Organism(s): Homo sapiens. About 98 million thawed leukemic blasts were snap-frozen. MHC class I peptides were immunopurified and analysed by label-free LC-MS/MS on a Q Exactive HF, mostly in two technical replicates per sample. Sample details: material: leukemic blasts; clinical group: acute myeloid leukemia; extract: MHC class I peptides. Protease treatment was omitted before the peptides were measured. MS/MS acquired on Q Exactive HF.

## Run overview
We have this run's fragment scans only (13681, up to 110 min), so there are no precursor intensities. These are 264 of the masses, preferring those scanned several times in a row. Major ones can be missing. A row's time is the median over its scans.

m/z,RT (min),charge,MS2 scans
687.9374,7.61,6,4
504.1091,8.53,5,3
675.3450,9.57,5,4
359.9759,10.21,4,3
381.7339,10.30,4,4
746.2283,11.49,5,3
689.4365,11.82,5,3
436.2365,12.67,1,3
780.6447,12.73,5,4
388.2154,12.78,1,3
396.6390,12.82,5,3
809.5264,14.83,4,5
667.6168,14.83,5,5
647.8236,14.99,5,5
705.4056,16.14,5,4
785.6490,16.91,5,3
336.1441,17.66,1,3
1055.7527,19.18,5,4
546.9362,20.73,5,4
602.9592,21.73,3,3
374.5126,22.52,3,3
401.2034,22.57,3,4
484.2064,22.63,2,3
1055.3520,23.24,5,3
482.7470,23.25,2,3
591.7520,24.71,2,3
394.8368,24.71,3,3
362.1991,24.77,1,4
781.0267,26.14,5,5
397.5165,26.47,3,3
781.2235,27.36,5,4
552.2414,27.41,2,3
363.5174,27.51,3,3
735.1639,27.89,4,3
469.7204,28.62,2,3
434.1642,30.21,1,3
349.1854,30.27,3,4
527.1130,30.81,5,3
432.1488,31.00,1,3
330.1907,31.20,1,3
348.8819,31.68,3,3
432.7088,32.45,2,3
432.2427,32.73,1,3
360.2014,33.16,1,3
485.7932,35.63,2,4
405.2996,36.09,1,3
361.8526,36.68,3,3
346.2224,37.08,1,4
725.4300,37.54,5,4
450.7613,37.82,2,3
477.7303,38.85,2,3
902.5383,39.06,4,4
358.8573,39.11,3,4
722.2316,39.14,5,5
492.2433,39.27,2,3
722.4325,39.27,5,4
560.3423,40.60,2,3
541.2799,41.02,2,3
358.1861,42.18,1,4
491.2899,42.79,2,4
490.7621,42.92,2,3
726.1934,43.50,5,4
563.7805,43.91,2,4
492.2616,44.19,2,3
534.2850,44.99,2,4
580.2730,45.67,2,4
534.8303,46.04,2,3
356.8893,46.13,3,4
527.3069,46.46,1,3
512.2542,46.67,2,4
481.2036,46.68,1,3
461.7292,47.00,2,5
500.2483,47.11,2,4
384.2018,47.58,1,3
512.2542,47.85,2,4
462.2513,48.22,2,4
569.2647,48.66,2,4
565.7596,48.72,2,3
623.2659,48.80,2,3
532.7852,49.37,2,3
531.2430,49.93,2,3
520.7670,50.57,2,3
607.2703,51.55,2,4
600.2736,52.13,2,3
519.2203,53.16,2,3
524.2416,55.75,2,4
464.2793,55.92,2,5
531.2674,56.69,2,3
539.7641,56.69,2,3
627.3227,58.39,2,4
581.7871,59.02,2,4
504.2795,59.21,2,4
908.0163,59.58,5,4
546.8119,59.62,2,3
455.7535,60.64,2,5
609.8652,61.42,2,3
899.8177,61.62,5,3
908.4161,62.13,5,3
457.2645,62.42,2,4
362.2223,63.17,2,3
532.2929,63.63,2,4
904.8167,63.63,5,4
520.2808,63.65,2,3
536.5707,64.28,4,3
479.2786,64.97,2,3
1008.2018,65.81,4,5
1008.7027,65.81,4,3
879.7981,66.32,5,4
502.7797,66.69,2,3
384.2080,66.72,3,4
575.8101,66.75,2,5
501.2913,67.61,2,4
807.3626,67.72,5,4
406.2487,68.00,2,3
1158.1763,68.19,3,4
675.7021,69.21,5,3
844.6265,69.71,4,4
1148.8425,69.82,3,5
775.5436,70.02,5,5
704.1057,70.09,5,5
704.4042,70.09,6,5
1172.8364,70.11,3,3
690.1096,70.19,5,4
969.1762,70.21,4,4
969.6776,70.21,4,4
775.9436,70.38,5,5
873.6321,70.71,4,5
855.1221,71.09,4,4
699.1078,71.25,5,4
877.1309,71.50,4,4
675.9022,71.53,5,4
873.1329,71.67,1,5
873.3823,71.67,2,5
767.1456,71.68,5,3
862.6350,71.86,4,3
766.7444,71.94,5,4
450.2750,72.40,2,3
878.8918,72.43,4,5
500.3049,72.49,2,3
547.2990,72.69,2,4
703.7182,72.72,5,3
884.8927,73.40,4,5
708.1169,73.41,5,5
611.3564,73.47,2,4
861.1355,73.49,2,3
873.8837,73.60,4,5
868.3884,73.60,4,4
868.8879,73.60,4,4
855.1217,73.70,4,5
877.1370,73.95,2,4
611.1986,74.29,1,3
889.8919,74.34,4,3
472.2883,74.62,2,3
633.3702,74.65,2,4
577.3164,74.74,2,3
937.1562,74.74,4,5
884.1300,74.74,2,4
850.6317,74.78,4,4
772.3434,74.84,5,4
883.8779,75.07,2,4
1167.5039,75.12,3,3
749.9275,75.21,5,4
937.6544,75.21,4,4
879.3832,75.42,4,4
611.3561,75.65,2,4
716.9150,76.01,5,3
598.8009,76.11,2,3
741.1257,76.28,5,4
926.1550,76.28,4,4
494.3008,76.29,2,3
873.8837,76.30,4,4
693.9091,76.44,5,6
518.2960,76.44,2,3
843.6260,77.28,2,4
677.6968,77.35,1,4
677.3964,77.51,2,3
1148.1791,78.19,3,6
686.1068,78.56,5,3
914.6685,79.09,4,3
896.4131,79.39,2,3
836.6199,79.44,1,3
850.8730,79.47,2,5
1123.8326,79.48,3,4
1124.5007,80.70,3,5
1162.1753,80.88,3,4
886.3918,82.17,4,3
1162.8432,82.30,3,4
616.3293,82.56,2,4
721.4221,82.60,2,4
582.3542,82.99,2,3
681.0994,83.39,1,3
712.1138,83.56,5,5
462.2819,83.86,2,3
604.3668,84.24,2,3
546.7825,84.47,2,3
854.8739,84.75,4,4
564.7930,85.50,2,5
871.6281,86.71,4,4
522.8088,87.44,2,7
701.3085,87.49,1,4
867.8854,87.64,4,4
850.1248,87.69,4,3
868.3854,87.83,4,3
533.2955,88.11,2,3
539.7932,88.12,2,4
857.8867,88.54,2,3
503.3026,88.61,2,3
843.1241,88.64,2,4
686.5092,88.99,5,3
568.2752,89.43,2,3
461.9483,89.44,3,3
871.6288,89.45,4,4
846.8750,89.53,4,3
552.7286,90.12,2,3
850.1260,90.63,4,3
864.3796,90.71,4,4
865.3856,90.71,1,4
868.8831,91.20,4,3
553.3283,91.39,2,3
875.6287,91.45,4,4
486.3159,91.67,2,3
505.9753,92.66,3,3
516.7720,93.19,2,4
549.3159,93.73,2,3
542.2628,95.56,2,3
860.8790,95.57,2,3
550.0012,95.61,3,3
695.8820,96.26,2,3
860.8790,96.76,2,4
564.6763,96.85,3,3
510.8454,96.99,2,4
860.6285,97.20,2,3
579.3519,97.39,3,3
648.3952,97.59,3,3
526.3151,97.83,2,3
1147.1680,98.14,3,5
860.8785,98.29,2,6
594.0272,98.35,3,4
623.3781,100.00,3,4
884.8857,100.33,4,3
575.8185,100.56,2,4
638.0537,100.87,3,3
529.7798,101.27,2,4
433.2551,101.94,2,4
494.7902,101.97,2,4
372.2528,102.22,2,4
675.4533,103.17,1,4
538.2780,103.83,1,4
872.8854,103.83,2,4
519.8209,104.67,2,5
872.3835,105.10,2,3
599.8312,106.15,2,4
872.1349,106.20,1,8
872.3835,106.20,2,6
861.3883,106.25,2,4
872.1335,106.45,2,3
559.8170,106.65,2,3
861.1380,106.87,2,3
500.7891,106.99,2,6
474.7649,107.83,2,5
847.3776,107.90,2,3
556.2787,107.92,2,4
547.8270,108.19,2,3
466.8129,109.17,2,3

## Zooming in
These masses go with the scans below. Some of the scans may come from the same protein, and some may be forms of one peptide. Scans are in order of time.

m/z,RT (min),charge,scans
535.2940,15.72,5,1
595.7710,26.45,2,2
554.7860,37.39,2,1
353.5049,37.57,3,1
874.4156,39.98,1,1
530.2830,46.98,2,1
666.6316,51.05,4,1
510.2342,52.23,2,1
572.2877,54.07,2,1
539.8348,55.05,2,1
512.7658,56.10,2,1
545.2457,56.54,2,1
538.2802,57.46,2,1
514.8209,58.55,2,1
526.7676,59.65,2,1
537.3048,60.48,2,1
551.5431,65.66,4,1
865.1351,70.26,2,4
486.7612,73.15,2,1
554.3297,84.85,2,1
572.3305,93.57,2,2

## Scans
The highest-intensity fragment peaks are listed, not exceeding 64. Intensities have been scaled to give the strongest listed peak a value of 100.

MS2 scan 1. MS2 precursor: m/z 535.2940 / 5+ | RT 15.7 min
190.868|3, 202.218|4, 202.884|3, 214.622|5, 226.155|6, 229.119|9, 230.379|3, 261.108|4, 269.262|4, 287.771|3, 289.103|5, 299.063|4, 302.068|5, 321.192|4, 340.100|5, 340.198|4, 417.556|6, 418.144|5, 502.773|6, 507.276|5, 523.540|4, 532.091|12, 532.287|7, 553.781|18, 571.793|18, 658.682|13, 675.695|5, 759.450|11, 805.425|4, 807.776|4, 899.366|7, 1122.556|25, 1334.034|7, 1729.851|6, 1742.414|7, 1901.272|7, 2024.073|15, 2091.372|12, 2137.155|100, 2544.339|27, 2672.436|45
Fragment matches: none
Ranking: not identified

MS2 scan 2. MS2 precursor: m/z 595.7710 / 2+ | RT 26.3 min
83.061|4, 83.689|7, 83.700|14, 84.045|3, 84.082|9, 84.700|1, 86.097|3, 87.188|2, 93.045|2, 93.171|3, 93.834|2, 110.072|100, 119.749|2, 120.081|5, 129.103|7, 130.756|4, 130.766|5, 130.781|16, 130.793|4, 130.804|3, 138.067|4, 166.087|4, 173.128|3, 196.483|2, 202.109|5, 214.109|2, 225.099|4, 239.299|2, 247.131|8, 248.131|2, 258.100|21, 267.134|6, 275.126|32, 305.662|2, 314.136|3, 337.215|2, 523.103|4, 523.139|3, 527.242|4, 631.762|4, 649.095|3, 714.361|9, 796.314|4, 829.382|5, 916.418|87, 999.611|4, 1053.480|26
Fragment matches: 166.087 = y1, 267.134 = y2, 714.361 = y5, 829.382 = y6, 916.418 = y7, 1053.480 = y8, 527.242 = y8²⁺, 275.126 = b2, 247.131 = a2, 225.099 = int(HS), 84.045 = immonium Q-NH3, 110.072 = immonium H, 120.081 = immonium F
Ranking:
  HHSDRYQTF, 99%

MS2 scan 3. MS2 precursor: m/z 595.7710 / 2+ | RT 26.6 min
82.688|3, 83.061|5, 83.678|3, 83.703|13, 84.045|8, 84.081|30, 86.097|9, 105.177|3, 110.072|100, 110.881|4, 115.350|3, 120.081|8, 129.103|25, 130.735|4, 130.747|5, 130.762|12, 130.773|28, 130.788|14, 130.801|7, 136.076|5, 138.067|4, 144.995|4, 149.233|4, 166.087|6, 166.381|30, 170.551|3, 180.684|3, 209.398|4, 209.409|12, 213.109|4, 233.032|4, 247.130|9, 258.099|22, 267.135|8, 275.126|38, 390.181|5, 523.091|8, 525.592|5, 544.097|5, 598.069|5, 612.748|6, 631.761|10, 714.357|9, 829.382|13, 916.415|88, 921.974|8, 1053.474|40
The same precursor as scan 2 and at about the same time. Recurring here: that scan's b2, y1, y2, y5, y6, y7 and y8.
Fragment matches: 166.087 = y1, 267.135 = y2, 714.357 = y5, 829.382 = y6, 916.415 = y7, 1053.474 = y8, 275.126 = b2, 247.130 = a2, 84.045 = immonium Q-NH3, 110.072 = immonium H, 120.081 = immonium F, 136.076 = immonium Y
Ranking:
  HHSDRYQTF, 99%

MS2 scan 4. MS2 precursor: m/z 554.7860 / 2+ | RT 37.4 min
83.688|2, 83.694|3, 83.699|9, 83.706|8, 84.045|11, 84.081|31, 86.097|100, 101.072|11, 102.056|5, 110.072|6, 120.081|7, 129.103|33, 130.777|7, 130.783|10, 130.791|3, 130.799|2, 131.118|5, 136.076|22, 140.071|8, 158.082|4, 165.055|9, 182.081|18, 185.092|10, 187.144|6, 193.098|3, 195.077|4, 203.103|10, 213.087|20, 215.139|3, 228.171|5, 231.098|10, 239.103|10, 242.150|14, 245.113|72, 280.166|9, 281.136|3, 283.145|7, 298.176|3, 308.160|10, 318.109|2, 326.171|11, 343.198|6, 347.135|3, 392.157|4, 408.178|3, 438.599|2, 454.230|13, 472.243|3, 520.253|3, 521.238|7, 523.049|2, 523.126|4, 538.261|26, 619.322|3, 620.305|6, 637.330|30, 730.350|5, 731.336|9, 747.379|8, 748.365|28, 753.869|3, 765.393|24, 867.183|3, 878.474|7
Fragment matches: 182.081 = y1, 239.103 = y2, 538.261 = y5, 637.330 = y6, 765.393 = y7, 878.474 = y8, 231.098 = b2, 472.243 = b4, 392.157 = y4-H2O, 521.238 = y5-NH3, 620.305 = y6-NH3, 748.365 = y7-NH3, 213.087 = b2-H2O, 326.171 = b3-H2O, 454.230 = b4-H2O, 102.056 = a1, 203.103 = a2, 187.144 = int(TI-CO), 215.139 = int(TI), 228.171 = int(VK), 242.150 = int(IQ), 343.198 = int(TIQ), 84.045 = immonium E-H2O, 84.081 = immonium K-NH3, 86.097 = immonium L/I, 101.072 = immonium Q, 136.076 = immonium Y
Ranking:
  ETIQVKGNGY, 99%

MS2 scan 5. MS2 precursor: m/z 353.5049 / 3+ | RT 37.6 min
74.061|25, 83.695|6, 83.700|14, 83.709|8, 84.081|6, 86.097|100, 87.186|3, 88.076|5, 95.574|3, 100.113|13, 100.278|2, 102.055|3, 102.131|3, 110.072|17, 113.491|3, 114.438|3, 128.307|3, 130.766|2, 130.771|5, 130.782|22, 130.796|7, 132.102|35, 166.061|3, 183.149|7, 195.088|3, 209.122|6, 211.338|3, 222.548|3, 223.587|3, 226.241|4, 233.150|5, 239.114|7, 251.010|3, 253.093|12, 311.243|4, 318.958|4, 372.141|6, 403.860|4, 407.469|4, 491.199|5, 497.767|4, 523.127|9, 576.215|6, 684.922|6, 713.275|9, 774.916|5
Fragment matches: 132.102 = y1, 233.150 = y2, 253.093 = b2, 576.215 = b5, 713.275 = b6, 372.141 = b3-H2O, 195.088 = int(GH), 74.061 = immonium T, 86.097 = immonium L/I, 102.055 = immonium E, 110.072 = immonium H
Ranking:
  DHHEGHLTL, 99%

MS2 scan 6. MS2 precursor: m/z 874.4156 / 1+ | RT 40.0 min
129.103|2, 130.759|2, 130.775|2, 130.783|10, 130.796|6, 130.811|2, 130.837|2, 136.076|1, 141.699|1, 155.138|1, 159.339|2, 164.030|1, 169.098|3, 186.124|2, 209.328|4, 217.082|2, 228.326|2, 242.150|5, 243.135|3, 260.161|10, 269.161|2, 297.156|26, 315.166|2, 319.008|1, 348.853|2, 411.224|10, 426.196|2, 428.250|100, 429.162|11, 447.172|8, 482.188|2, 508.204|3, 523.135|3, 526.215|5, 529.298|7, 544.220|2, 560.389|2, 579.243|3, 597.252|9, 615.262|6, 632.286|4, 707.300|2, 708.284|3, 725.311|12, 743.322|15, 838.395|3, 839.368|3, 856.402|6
Fragment matches: 260.161 = y2, 428.250 = y4, 529.298 = y5, 447.172 = b4, 544.220 = b5, 615.262 = b6, 743.322 = b7, 242.150 = y2-H2O, 411.224 = y4-NH3, 429.162 = b4-H2O, 526.215 = b5-H2O, 597.252 = b6-H2O, 725.311 = b7-H2O, 856.402 = precursor-H2O, 169.098 = int(PA), 217.082 = int(TD), 297.156 = int(PAQ)
Ranking:
  ETDTPAQL, 99%

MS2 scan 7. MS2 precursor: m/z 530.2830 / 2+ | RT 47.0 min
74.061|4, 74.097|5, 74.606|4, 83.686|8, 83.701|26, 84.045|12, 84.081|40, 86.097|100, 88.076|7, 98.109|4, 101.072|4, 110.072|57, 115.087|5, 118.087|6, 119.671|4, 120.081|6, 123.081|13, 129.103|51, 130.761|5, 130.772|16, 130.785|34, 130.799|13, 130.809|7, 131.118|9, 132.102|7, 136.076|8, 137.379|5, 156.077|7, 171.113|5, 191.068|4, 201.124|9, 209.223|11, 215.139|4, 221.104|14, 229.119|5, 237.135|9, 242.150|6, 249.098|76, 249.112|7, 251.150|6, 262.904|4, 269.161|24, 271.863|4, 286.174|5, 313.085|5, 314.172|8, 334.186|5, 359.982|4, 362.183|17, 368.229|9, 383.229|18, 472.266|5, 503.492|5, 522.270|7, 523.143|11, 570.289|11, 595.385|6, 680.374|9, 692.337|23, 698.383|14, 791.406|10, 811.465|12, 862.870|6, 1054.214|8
Fragment matches: 132.102 = y1, 269.161 = y2, 368.229 = y3, 570.289 = y5, 698.383 = y6, 811.465 = y7, 249.098 = b2, 362.183 = b3, 692.337 = b6, 791.406 = b7, 251.150 = y2-H2O, 680.374 = y6-H2O, 472.266 = b4-H2O, 84.045 = a1, 221.104 = a2, 334.186 = a3, 237.135 = int(VH), 84.081 = immonium K-NH3, 86.097 = immonium L/I, 101.072 = immonium Q, 110.072 = immonium H
Ranking:
  [Gln->pyro-Glu]-QHIKSDVHL, 99%

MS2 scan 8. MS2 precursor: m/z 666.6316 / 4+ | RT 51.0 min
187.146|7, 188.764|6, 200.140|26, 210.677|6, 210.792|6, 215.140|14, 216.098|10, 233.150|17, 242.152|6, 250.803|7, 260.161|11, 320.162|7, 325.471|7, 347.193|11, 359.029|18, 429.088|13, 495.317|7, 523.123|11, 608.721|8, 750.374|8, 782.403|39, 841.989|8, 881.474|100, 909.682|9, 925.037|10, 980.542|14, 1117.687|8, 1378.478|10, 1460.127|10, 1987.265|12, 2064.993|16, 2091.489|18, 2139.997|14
Fragment matches: none
Ranking: unassigned

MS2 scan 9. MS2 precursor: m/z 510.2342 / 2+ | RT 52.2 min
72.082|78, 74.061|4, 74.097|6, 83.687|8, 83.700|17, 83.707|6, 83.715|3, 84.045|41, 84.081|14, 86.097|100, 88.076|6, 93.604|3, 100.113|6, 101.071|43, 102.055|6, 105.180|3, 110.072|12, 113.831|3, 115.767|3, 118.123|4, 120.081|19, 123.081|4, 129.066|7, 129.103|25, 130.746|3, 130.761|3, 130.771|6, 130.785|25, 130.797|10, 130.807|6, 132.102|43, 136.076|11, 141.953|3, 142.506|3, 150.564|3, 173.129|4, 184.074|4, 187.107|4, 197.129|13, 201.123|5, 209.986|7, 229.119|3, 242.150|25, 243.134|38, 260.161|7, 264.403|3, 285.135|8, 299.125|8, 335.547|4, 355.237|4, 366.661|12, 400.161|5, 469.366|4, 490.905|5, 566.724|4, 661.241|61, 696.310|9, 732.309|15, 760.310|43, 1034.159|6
Fragment matches: 132.102 = y1, 260.161 = y2, 285.135 = b2, 400.161 = b3, 661.241 = b6, 760.310 = b7, 242.150 = y2-H2O, 243.134 = y2-NH3, 696.310 = b7-CH4SO, 732.309 = a7, 72.082 = immonium V, 84.045 = immonium Q-NH3, 86.097 = immonium L/I, 101.071 = immonium Q, 110.072 = immonium H, 120.081 = immonium F
Ranking:
  FHDM[Oxidation]GGVQL, 99%

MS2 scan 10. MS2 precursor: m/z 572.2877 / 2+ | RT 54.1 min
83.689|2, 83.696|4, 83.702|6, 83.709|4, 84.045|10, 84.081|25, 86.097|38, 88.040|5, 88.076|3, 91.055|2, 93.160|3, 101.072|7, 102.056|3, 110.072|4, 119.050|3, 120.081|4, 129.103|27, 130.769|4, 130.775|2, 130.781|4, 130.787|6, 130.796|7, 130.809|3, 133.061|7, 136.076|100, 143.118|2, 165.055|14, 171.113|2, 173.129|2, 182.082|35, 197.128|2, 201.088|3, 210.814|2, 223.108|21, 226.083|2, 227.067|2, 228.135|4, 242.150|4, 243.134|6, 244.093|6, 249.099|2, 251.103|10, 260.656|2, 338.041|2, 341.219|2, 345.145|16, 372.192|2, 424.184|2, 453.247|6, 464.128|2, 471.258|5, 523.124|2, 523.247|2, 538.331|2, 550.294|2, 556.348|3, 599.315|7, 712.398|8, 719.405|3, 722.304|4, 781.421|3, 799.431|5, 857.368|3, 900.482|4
Fragment matches: 182.082 = y1, 345.145 = y2, 900.482 = y7, 244.093 = b2, 372.192 = b3, 471.258 = b4, 599.315 = b5, 712.398 = b6, 799.431 = b7, 226.083 = b2-H2O, 227.067 = b2-NH3, 453.247 = b4-H2O, 781.421 = b7-H2O, 88.040 = a1, 223.108 = int(SY-CO), 228.135 = int(VQ), 242.150 = int(QI), 251.103 = int(SY), 341.219 = int(VQI), 84.045 = immonium Q-NH3, 84.081 = immonium K-NH3, 86.097 = immonium L/I, 101.072 = immonium Q, 136.076 = immonium Y
Ranking:
  DQKVQISYY, 99%

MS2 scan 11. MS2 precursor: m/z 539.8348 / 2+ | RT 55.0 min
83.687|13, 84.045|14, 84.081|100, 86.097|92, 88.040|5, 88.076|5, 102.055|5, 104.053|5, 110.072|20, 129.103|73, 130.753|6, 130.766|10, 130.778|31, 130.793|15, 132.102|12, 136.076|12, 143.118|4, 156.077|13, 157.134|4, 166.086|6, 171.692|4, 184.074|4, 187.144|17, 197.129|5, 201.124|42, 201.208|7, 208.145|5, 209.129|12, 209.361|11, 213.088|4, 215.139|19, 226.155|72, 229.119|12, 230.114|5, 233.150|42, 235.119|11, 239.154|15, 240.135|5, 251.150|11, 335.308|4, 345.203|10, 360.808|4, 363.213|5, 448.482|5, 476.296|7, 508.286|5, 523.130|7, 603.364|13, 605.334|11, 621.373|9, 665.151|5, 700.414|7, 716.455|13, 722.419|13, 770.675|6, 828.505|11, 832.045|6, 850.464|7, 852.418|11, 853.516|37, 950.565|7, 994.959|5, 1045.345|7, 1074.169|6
Fragment matches: 132.102 = y1, 233.150 = y2, 603.364 = y5, 716.455 = y6, 853.516 = y7, 950.565 = y8, 226.155 = b2, 363.213 = b3, 476.296 = b4, 605.334 = b5, 215.139 = y2-H2O, 208.145 = b2-H2O, 209.129 = b2-NH3, 345.203 = b3-H2O, 828.505 = b7-H2O, 235.119 = int(PH), 251.150 = int(HL), 508.286 = int(HLEK), 84.045 = immonium E-H2O, 84.081 = immonium K-NH3, 86.097 = immonium L/I, 102.055 = immonium E, 110.072 = immonium H
Ranking:
  KPHLEKLTL, 99%

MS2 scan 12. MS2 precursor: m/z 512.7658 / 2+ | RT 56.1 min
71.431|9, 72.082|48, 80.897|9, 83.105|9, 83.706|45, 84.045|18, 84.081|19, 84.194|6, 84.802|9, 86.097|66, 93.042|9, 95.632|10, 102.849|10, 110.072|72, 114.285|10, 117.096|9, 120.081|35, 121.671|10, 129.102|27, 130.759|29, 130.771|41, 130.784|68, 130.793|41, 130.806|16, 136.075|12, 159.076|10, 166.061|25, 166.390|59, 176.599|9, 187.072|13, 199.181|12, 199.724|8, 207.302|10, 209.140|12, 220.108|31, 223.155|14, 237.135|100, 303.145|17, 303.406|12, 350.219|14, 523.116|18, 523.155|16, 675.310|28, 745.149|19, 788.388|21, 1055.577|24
Fragment matches: 303.145 = y2, 675.310 = y6, 788.388 = y7, 237.135 = b2, 350.219 = b3, 209.140 = a2, 72.082 = immonium V, 86.097 = immonium L/I, 110.072 = immonium H, 120.081 = immonium F
Ranking:
  VHIADVSHF, 90%

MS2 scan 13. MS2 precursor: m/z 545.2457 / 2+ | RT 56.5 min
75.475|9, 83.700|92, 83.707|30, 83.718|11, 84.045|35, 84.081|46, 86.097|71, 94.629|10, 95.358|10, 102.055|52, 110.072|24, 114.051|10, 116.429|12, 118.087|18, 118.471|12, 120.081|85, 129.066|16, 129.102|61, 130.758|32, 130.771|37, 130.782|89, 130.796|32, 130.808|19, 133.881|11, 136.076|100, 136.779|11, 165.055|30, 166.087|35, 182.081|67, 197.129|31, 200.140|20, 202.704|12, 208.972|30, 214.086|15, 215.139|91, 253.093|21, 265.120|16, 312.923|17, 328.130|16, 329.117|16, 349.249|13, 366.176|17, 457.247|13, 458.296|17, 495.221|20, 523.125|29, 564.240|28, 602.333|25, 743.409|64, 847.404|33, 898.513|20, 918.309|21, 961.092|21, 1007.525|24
Fragment matches: none
Ranking: none found

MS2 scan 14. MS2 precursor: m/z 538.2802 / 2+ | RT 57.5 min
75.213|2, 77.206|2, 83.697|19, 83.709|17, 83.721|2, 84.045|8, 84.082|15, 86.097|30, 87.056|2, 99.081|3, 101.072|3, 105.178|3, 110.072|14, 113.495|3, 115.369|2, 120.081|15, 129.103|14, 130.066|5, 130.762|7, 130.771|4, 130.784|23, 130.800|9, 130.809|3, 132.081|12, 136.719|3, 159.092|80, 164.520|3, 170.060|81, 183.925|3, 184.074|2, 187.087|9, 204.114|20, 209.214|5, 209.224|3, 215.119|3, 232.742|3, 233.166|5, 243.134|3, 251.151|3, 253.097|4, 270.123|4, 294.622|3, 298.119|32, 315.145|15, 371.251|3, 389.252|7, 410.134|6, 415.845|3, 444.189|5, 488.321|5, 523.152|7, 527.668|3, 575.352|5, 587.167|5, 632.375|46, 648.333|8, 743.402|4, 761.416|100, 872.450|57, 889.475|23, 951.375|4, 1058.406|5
Fragment matches: 389.252 = y3, 488.321 = y4, 575.352 = y5, 632.375 = y6, 761.416 = y7, 889.475 = y8, 315.145 = b2, 444.189 = b3, 743.402 = y7-H2O, 872.450 = y8-NH3, 298.119 = b2-NH3, 84.045 = immonium E-H2O, 86.097 = immonium L/I, 101.072 = immonium Q, 159.092 = immonium W
Ranking:
  WQEGSVTRL, 99%

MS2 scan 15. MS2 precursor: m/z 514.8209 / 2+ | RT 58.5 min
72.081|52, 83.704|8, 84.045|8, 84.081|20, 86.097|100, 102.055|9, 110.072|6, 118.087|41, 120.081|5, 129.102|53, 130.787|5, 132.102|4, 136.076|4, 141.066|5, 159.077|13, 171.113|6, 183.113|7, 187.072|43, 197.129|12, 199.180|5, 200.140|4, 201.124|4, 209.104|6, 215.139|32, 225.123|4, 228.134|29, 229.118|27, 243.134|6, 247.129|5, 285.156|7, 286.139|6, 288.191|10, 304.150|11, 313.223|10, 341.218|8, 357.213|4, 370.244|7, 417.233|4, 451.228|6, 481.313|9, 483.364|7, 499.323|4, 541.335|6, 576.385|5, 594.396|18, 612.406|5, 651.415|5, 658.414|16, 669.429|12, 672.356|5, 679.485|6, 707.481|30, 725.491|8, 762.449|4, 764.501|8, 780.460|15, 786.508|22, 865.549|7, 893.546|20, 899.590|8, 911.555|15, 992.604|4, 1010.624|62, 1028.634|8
Fragment matches: 118.087 = y1, 247.129 = y2, 304.150 = y3, 417.233 = y4, 658.414 = y6, 786.508 = y7, 899.590 = y8, 243.134 = b2, 499.323 = b4, 612.406 = b5, 725.491 = b6, 911.555 = b8, 229.118 = y2-H2O, 286.139 = y3-H2O, 225.123 = b2-H2O, 481.313 = b4-H2O, 594.396 = b5-H2O, 707.481 = b6-H2O, 764.501 = b7-H2O, 893.546 = b8-H2O, 102.055 = a1, 215.139 = a2, 1028.634 = precursor, 159.077 = int(GE-CO), 171.113 = int(IG), 187.072 = int(GE), 483.364 = int(LKKL), 72.081 = immonium V, 84.045 = immonium E-H2O, 84.081 = immonium K-NH3, 86.097 = immonium L/I
Ranking:
  ELKKLIGEV, 99%

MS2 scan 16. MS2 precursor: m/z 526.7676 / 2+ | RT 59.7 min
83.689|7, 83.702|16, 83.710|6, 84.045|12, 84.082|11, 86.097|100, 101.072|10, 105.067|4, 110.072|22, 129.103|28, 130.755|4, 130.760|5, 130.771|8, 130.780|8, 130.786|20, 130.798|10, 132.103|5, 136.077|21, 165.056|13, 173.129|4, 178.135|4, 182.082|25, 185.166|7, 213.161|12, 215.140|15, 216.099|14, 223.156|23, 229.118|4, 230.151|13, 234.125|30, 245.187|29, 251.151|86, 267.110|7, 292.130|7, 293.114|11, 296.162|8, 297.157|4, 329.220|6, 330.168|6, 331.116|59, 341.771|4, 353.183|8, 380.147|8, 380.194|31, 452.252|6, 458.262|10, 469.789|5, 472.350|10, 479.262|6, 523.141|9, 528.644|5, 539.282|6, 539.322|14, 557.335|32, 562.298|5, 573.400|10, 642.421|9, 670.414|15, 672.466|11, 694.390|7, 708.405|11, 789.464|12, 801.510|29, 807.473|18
Fragment matches: none
Ranking: none found

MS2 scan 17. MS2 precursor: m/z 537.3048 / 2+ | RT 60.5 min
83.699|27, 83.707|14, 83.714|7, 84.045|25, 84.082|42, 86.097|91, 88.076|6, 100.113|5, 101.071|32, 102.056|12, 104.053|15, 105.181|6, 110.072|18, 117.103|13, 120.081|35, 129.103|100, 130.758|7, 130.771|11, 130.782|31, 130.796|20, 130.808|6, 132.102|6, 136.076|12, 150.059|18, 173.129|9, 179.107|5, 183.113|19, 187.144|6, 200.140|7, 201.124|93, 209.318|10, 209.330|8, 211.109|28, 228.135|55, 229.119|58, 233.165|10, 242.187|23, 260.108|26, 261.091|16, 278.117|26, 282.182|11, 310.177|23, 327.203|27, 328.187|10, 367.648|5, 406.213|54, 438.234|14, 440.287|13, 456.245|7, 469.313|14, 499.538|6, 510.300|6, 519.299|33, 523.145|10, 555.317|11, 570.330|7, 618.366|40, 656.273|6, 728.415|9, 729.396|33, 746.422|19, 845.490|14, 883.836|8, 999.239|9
Fragment matches: 150.059 = y1, 278.117 = y2, 406.213 = y3, 519.299 = y4, 618.366 = y5, 746.422 = y6, 845.490 = y7, 229.119 = b2, 328.187 = b3, 456.245 = b4, 555.317 = b5, 260.108 = y2-H2O, 261.091 = y2-NH3, 729.396 = y6-NH3, 211.109 = b2-H2O, 310.177 = b3-H2O, 438.234 = b4-H2O, 102.056 = a1, 201.124 = a2, 200.140 = int(VQ-CO), 228.135 = int(VQ), 242.187 = int(IK), 327.203 = int(VVQ), 440.287 = int(VQVI), 469.313 = int(QVIK), 84.045 = immonium E-H2O, 84.082 = immonium K-NH3, 86.097 = immonium L/I, 101.071 = immonium Q, 104.053 = immonium M
Ranking:
  EVVQVIKQM, 99%

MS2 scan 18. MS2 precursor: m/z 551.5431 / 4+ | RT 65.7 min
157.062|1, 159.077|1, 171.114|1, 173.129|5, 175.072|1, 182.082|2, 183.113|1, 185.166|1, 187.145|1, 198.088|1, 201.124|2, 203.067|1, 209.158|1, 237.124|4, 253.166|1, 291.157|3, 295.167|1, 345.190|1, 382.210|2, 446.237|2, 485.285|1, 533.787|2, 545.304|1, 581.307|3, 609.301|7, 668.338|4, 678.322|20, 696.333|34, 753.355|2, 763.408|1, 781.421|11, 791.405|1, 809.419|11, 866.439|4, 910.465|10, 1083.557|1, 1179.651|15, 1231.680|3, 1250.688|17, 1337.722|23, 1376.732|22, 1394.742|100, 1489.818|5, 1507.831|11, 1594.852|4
Fragment matches: 182.082 = y1, 295.167 = y2, 910.465 = y8, 533.787 = y9²⁺, 1179.651 = y10, 1250.688 = y11, 1337.722 = y12, 1394.742 = y13, 1507.831 = y14, 1594.852 = y15, 345.190 = b3, 446.237 = b4, 609.301 = b5, 696.333 = b6, 809.419 = b7, 866.439 = b8, 1376.732 = y13-H2O, 1489.818 = y14-H2O, 678.322 = b6-H2O, 791.405 = b7-H2O, 581.307 = a5, 668.338 = a6, 781.421 = a7, 159.077 = int(SA), 171.114 = int(LG), 173.129 = int(SL-CO), 183.113 = int(SL-H2O), 201.124 = int(SL)
Ranking:
  STRTYSLGSALRPSTSRSLY, 99%

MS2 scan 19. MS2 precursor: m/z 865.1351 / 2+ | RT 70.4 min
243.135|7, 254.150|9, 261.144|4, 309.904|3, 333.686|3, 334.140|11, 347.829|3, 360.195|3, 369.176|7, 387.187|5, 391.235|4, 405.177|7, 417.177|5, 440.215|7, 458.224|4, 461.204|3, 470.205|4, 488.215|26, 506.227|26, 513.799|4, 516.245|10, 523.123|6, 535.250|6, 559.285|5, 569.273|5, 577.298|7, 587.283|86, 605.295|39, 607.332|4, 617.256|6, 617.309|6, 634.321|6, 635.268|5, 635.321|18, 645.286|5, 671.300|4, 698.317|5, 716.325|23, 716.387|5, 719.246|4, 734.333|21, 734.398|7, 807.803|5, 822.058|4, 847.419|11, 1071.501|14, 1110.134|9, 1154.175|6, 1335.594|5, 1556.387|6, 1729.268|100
Fragment matches: none
Ranking: no reliable match

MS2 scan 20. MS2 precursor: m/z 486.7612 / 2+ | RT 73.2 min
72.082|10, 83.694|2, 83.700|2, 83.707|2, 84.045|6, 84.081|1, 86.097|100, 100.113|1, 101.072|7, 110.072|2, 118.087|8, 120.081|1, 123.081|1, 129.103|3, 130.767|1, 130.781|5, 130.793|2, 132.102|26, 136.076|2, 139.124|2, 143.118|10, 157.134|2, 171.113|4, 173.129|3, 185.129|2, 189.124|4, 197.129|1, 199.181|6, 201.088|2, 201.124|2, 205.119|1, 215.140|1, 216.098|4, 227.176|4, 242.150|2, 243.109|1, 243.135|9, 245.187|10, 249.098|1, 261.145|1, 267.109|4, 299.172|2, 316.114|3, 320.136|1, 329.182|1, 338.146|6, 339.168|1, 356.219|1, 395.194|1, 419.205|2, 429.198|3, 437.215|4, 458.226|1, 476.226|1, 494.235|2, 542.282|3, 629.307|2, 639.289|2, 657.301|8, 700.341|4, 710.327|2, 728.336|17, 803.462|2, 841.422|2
Fragment matches: 132.102 = y1, 245.187 = y2, 267.109 = b2, 338.146 = b3, 437.215 = b4, 494.235 = b5, 657.301 = b6, 728.336 = b7, 841.422 = b8, 227.176 = y2-H2O, 249.098 = b2-H2O, 320.136 = b3-H2O, 419.205 = b4-H2O, 476.226 = b5-H2O, 639.289 = b6-H2O, 710.327 = b7-H2O, 629.307 = a6, 700.341 = a7, 143.118 = int(AV-CO), 157.134 = int(AL-CO), 171.113 = int(AV), 185.129 = int(AL), 72.082 = immonium V, 84.045 = immonium E-H2O, 86.097 = immonium L/I, 110.072 = immonium H, 136.076 = immonium Y
Ranking:
  EHAVGYALL, 99%

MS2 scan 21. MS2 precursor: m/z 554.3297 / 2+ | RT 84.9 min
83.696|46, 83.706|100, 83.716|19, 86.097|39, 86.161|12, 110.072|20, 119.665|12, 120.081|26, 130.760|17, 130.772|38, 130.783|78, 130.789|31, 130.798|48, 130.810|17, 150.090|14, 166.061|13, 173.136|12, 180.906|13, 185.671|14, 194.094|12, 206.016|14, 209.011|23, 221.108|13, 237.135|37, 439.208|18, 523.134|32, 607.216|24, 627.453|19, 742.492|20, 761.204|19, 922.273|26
Fragment matches: 627.453 = y5, 742.492 = y6, 237.135 = b2, 86.097 = immonium L/I, 110.072 = immonium H
Ranking:
  VHEDLRLLL, 90%

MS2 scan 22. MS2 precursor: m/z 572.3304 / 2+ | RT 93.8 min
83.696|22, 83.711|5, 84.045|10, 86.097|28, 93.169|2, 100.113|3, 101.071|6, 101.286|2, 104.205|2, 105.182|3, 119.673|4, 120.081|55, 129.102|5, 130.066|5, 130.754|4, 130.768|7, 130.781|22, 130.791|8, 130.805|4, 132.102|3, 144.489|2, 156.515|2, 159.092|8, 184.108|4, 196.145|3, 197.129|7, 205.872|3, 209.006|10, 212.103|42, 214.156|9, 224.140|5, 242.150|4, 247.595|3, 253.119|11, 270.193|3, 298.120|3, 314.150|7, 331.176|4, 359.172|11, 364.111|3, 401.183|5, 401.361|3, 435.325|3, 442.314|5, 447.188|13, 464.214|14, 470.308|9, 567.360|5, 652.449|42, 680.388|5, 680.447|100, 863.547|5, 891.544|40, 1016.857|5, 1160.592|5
Fragment matches: 253.119 = y2, 464.214 = y4, 270.193 = b2, 470.308 = b4, 567.360 = b5, 680.447 = b6, 891.544 = b8, 447.188 = y4-NH3, 442.314 = a4, 652.449 = a6, 863.547 = a8, 184.108 = int(PN-CO), 212.103 = int(PN), 359.172 = int(PNF), 86.097 = immonium L/I, 120.081 = immonium F
Ranking:
  RISLPLPNFS, 98%

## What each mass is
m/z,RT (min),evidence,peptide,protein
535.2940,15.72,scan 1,unknown,-
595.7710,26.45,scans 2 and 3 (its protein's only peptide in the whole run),HHSDRYQTF,RNF220 (rests on one peptide)
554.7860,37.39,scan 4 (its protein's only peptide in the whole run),ETIQVKGNGY,PDGFD (rests on one peptide)
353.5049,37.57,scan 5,DHHEGHLTL,DROSHA
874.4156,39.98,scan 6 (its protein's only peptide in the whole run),ETDTPAQL,SUMO2 (or a close relative) (rests on one peptide)
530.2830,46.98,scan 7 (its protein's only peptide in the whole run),[Gln->pyro-Glu]-QHIKSDVHL,HLTF (rests on one peptide)
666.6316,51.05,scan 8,unknown,-
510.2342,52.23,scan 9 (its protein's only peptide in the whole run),FHDM[Oxidation]GGVQL,BIRC6 (rests on one peptide)
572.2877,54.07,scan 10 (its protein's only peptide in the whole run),DQKVQISYY,PADI4 (rests on one peptide)
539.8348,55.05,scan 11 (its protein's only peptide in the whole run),KPHLEKLTL,TPGS2 (rests on one peptide)
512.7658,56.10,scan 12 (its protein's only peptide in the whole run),VHIADVSHF,DIS3 (rests on one peptide)
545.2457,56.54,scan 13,unknown,-
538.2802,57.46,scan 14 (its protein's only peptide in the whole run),WQEGSVTRL,TBL3 (rests on one peptide)
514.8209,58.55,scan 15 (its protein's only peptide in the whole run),ELKKLIGEV,AIF1 (rests on one peptide)
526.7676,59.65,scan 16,unknown,-
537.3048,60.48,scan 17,EVVQVIKQM,PLCB2
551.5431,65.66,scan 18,STRTYSLGSALRPSTSRSLY,VIM
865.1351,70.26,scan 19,unknown,-
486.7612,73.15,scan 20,EHAVGYALL,NOP56
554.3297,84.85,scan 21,VHEDLRLLL,NOP56
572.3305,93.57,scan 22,RISLPLPNFS,VIM

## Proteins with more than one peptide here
- Scans 18 and 22: 2 peptides of Vimentin (VIM, P08670). These scans cover residues 34-53 and 410-419 of its 466 residues.
- Scans 20 and 21: 2 peptides of Nucleolar protein 56 (NOP56, O00567). These scans cover residues 9-17 and 72-80 of its 594 residues.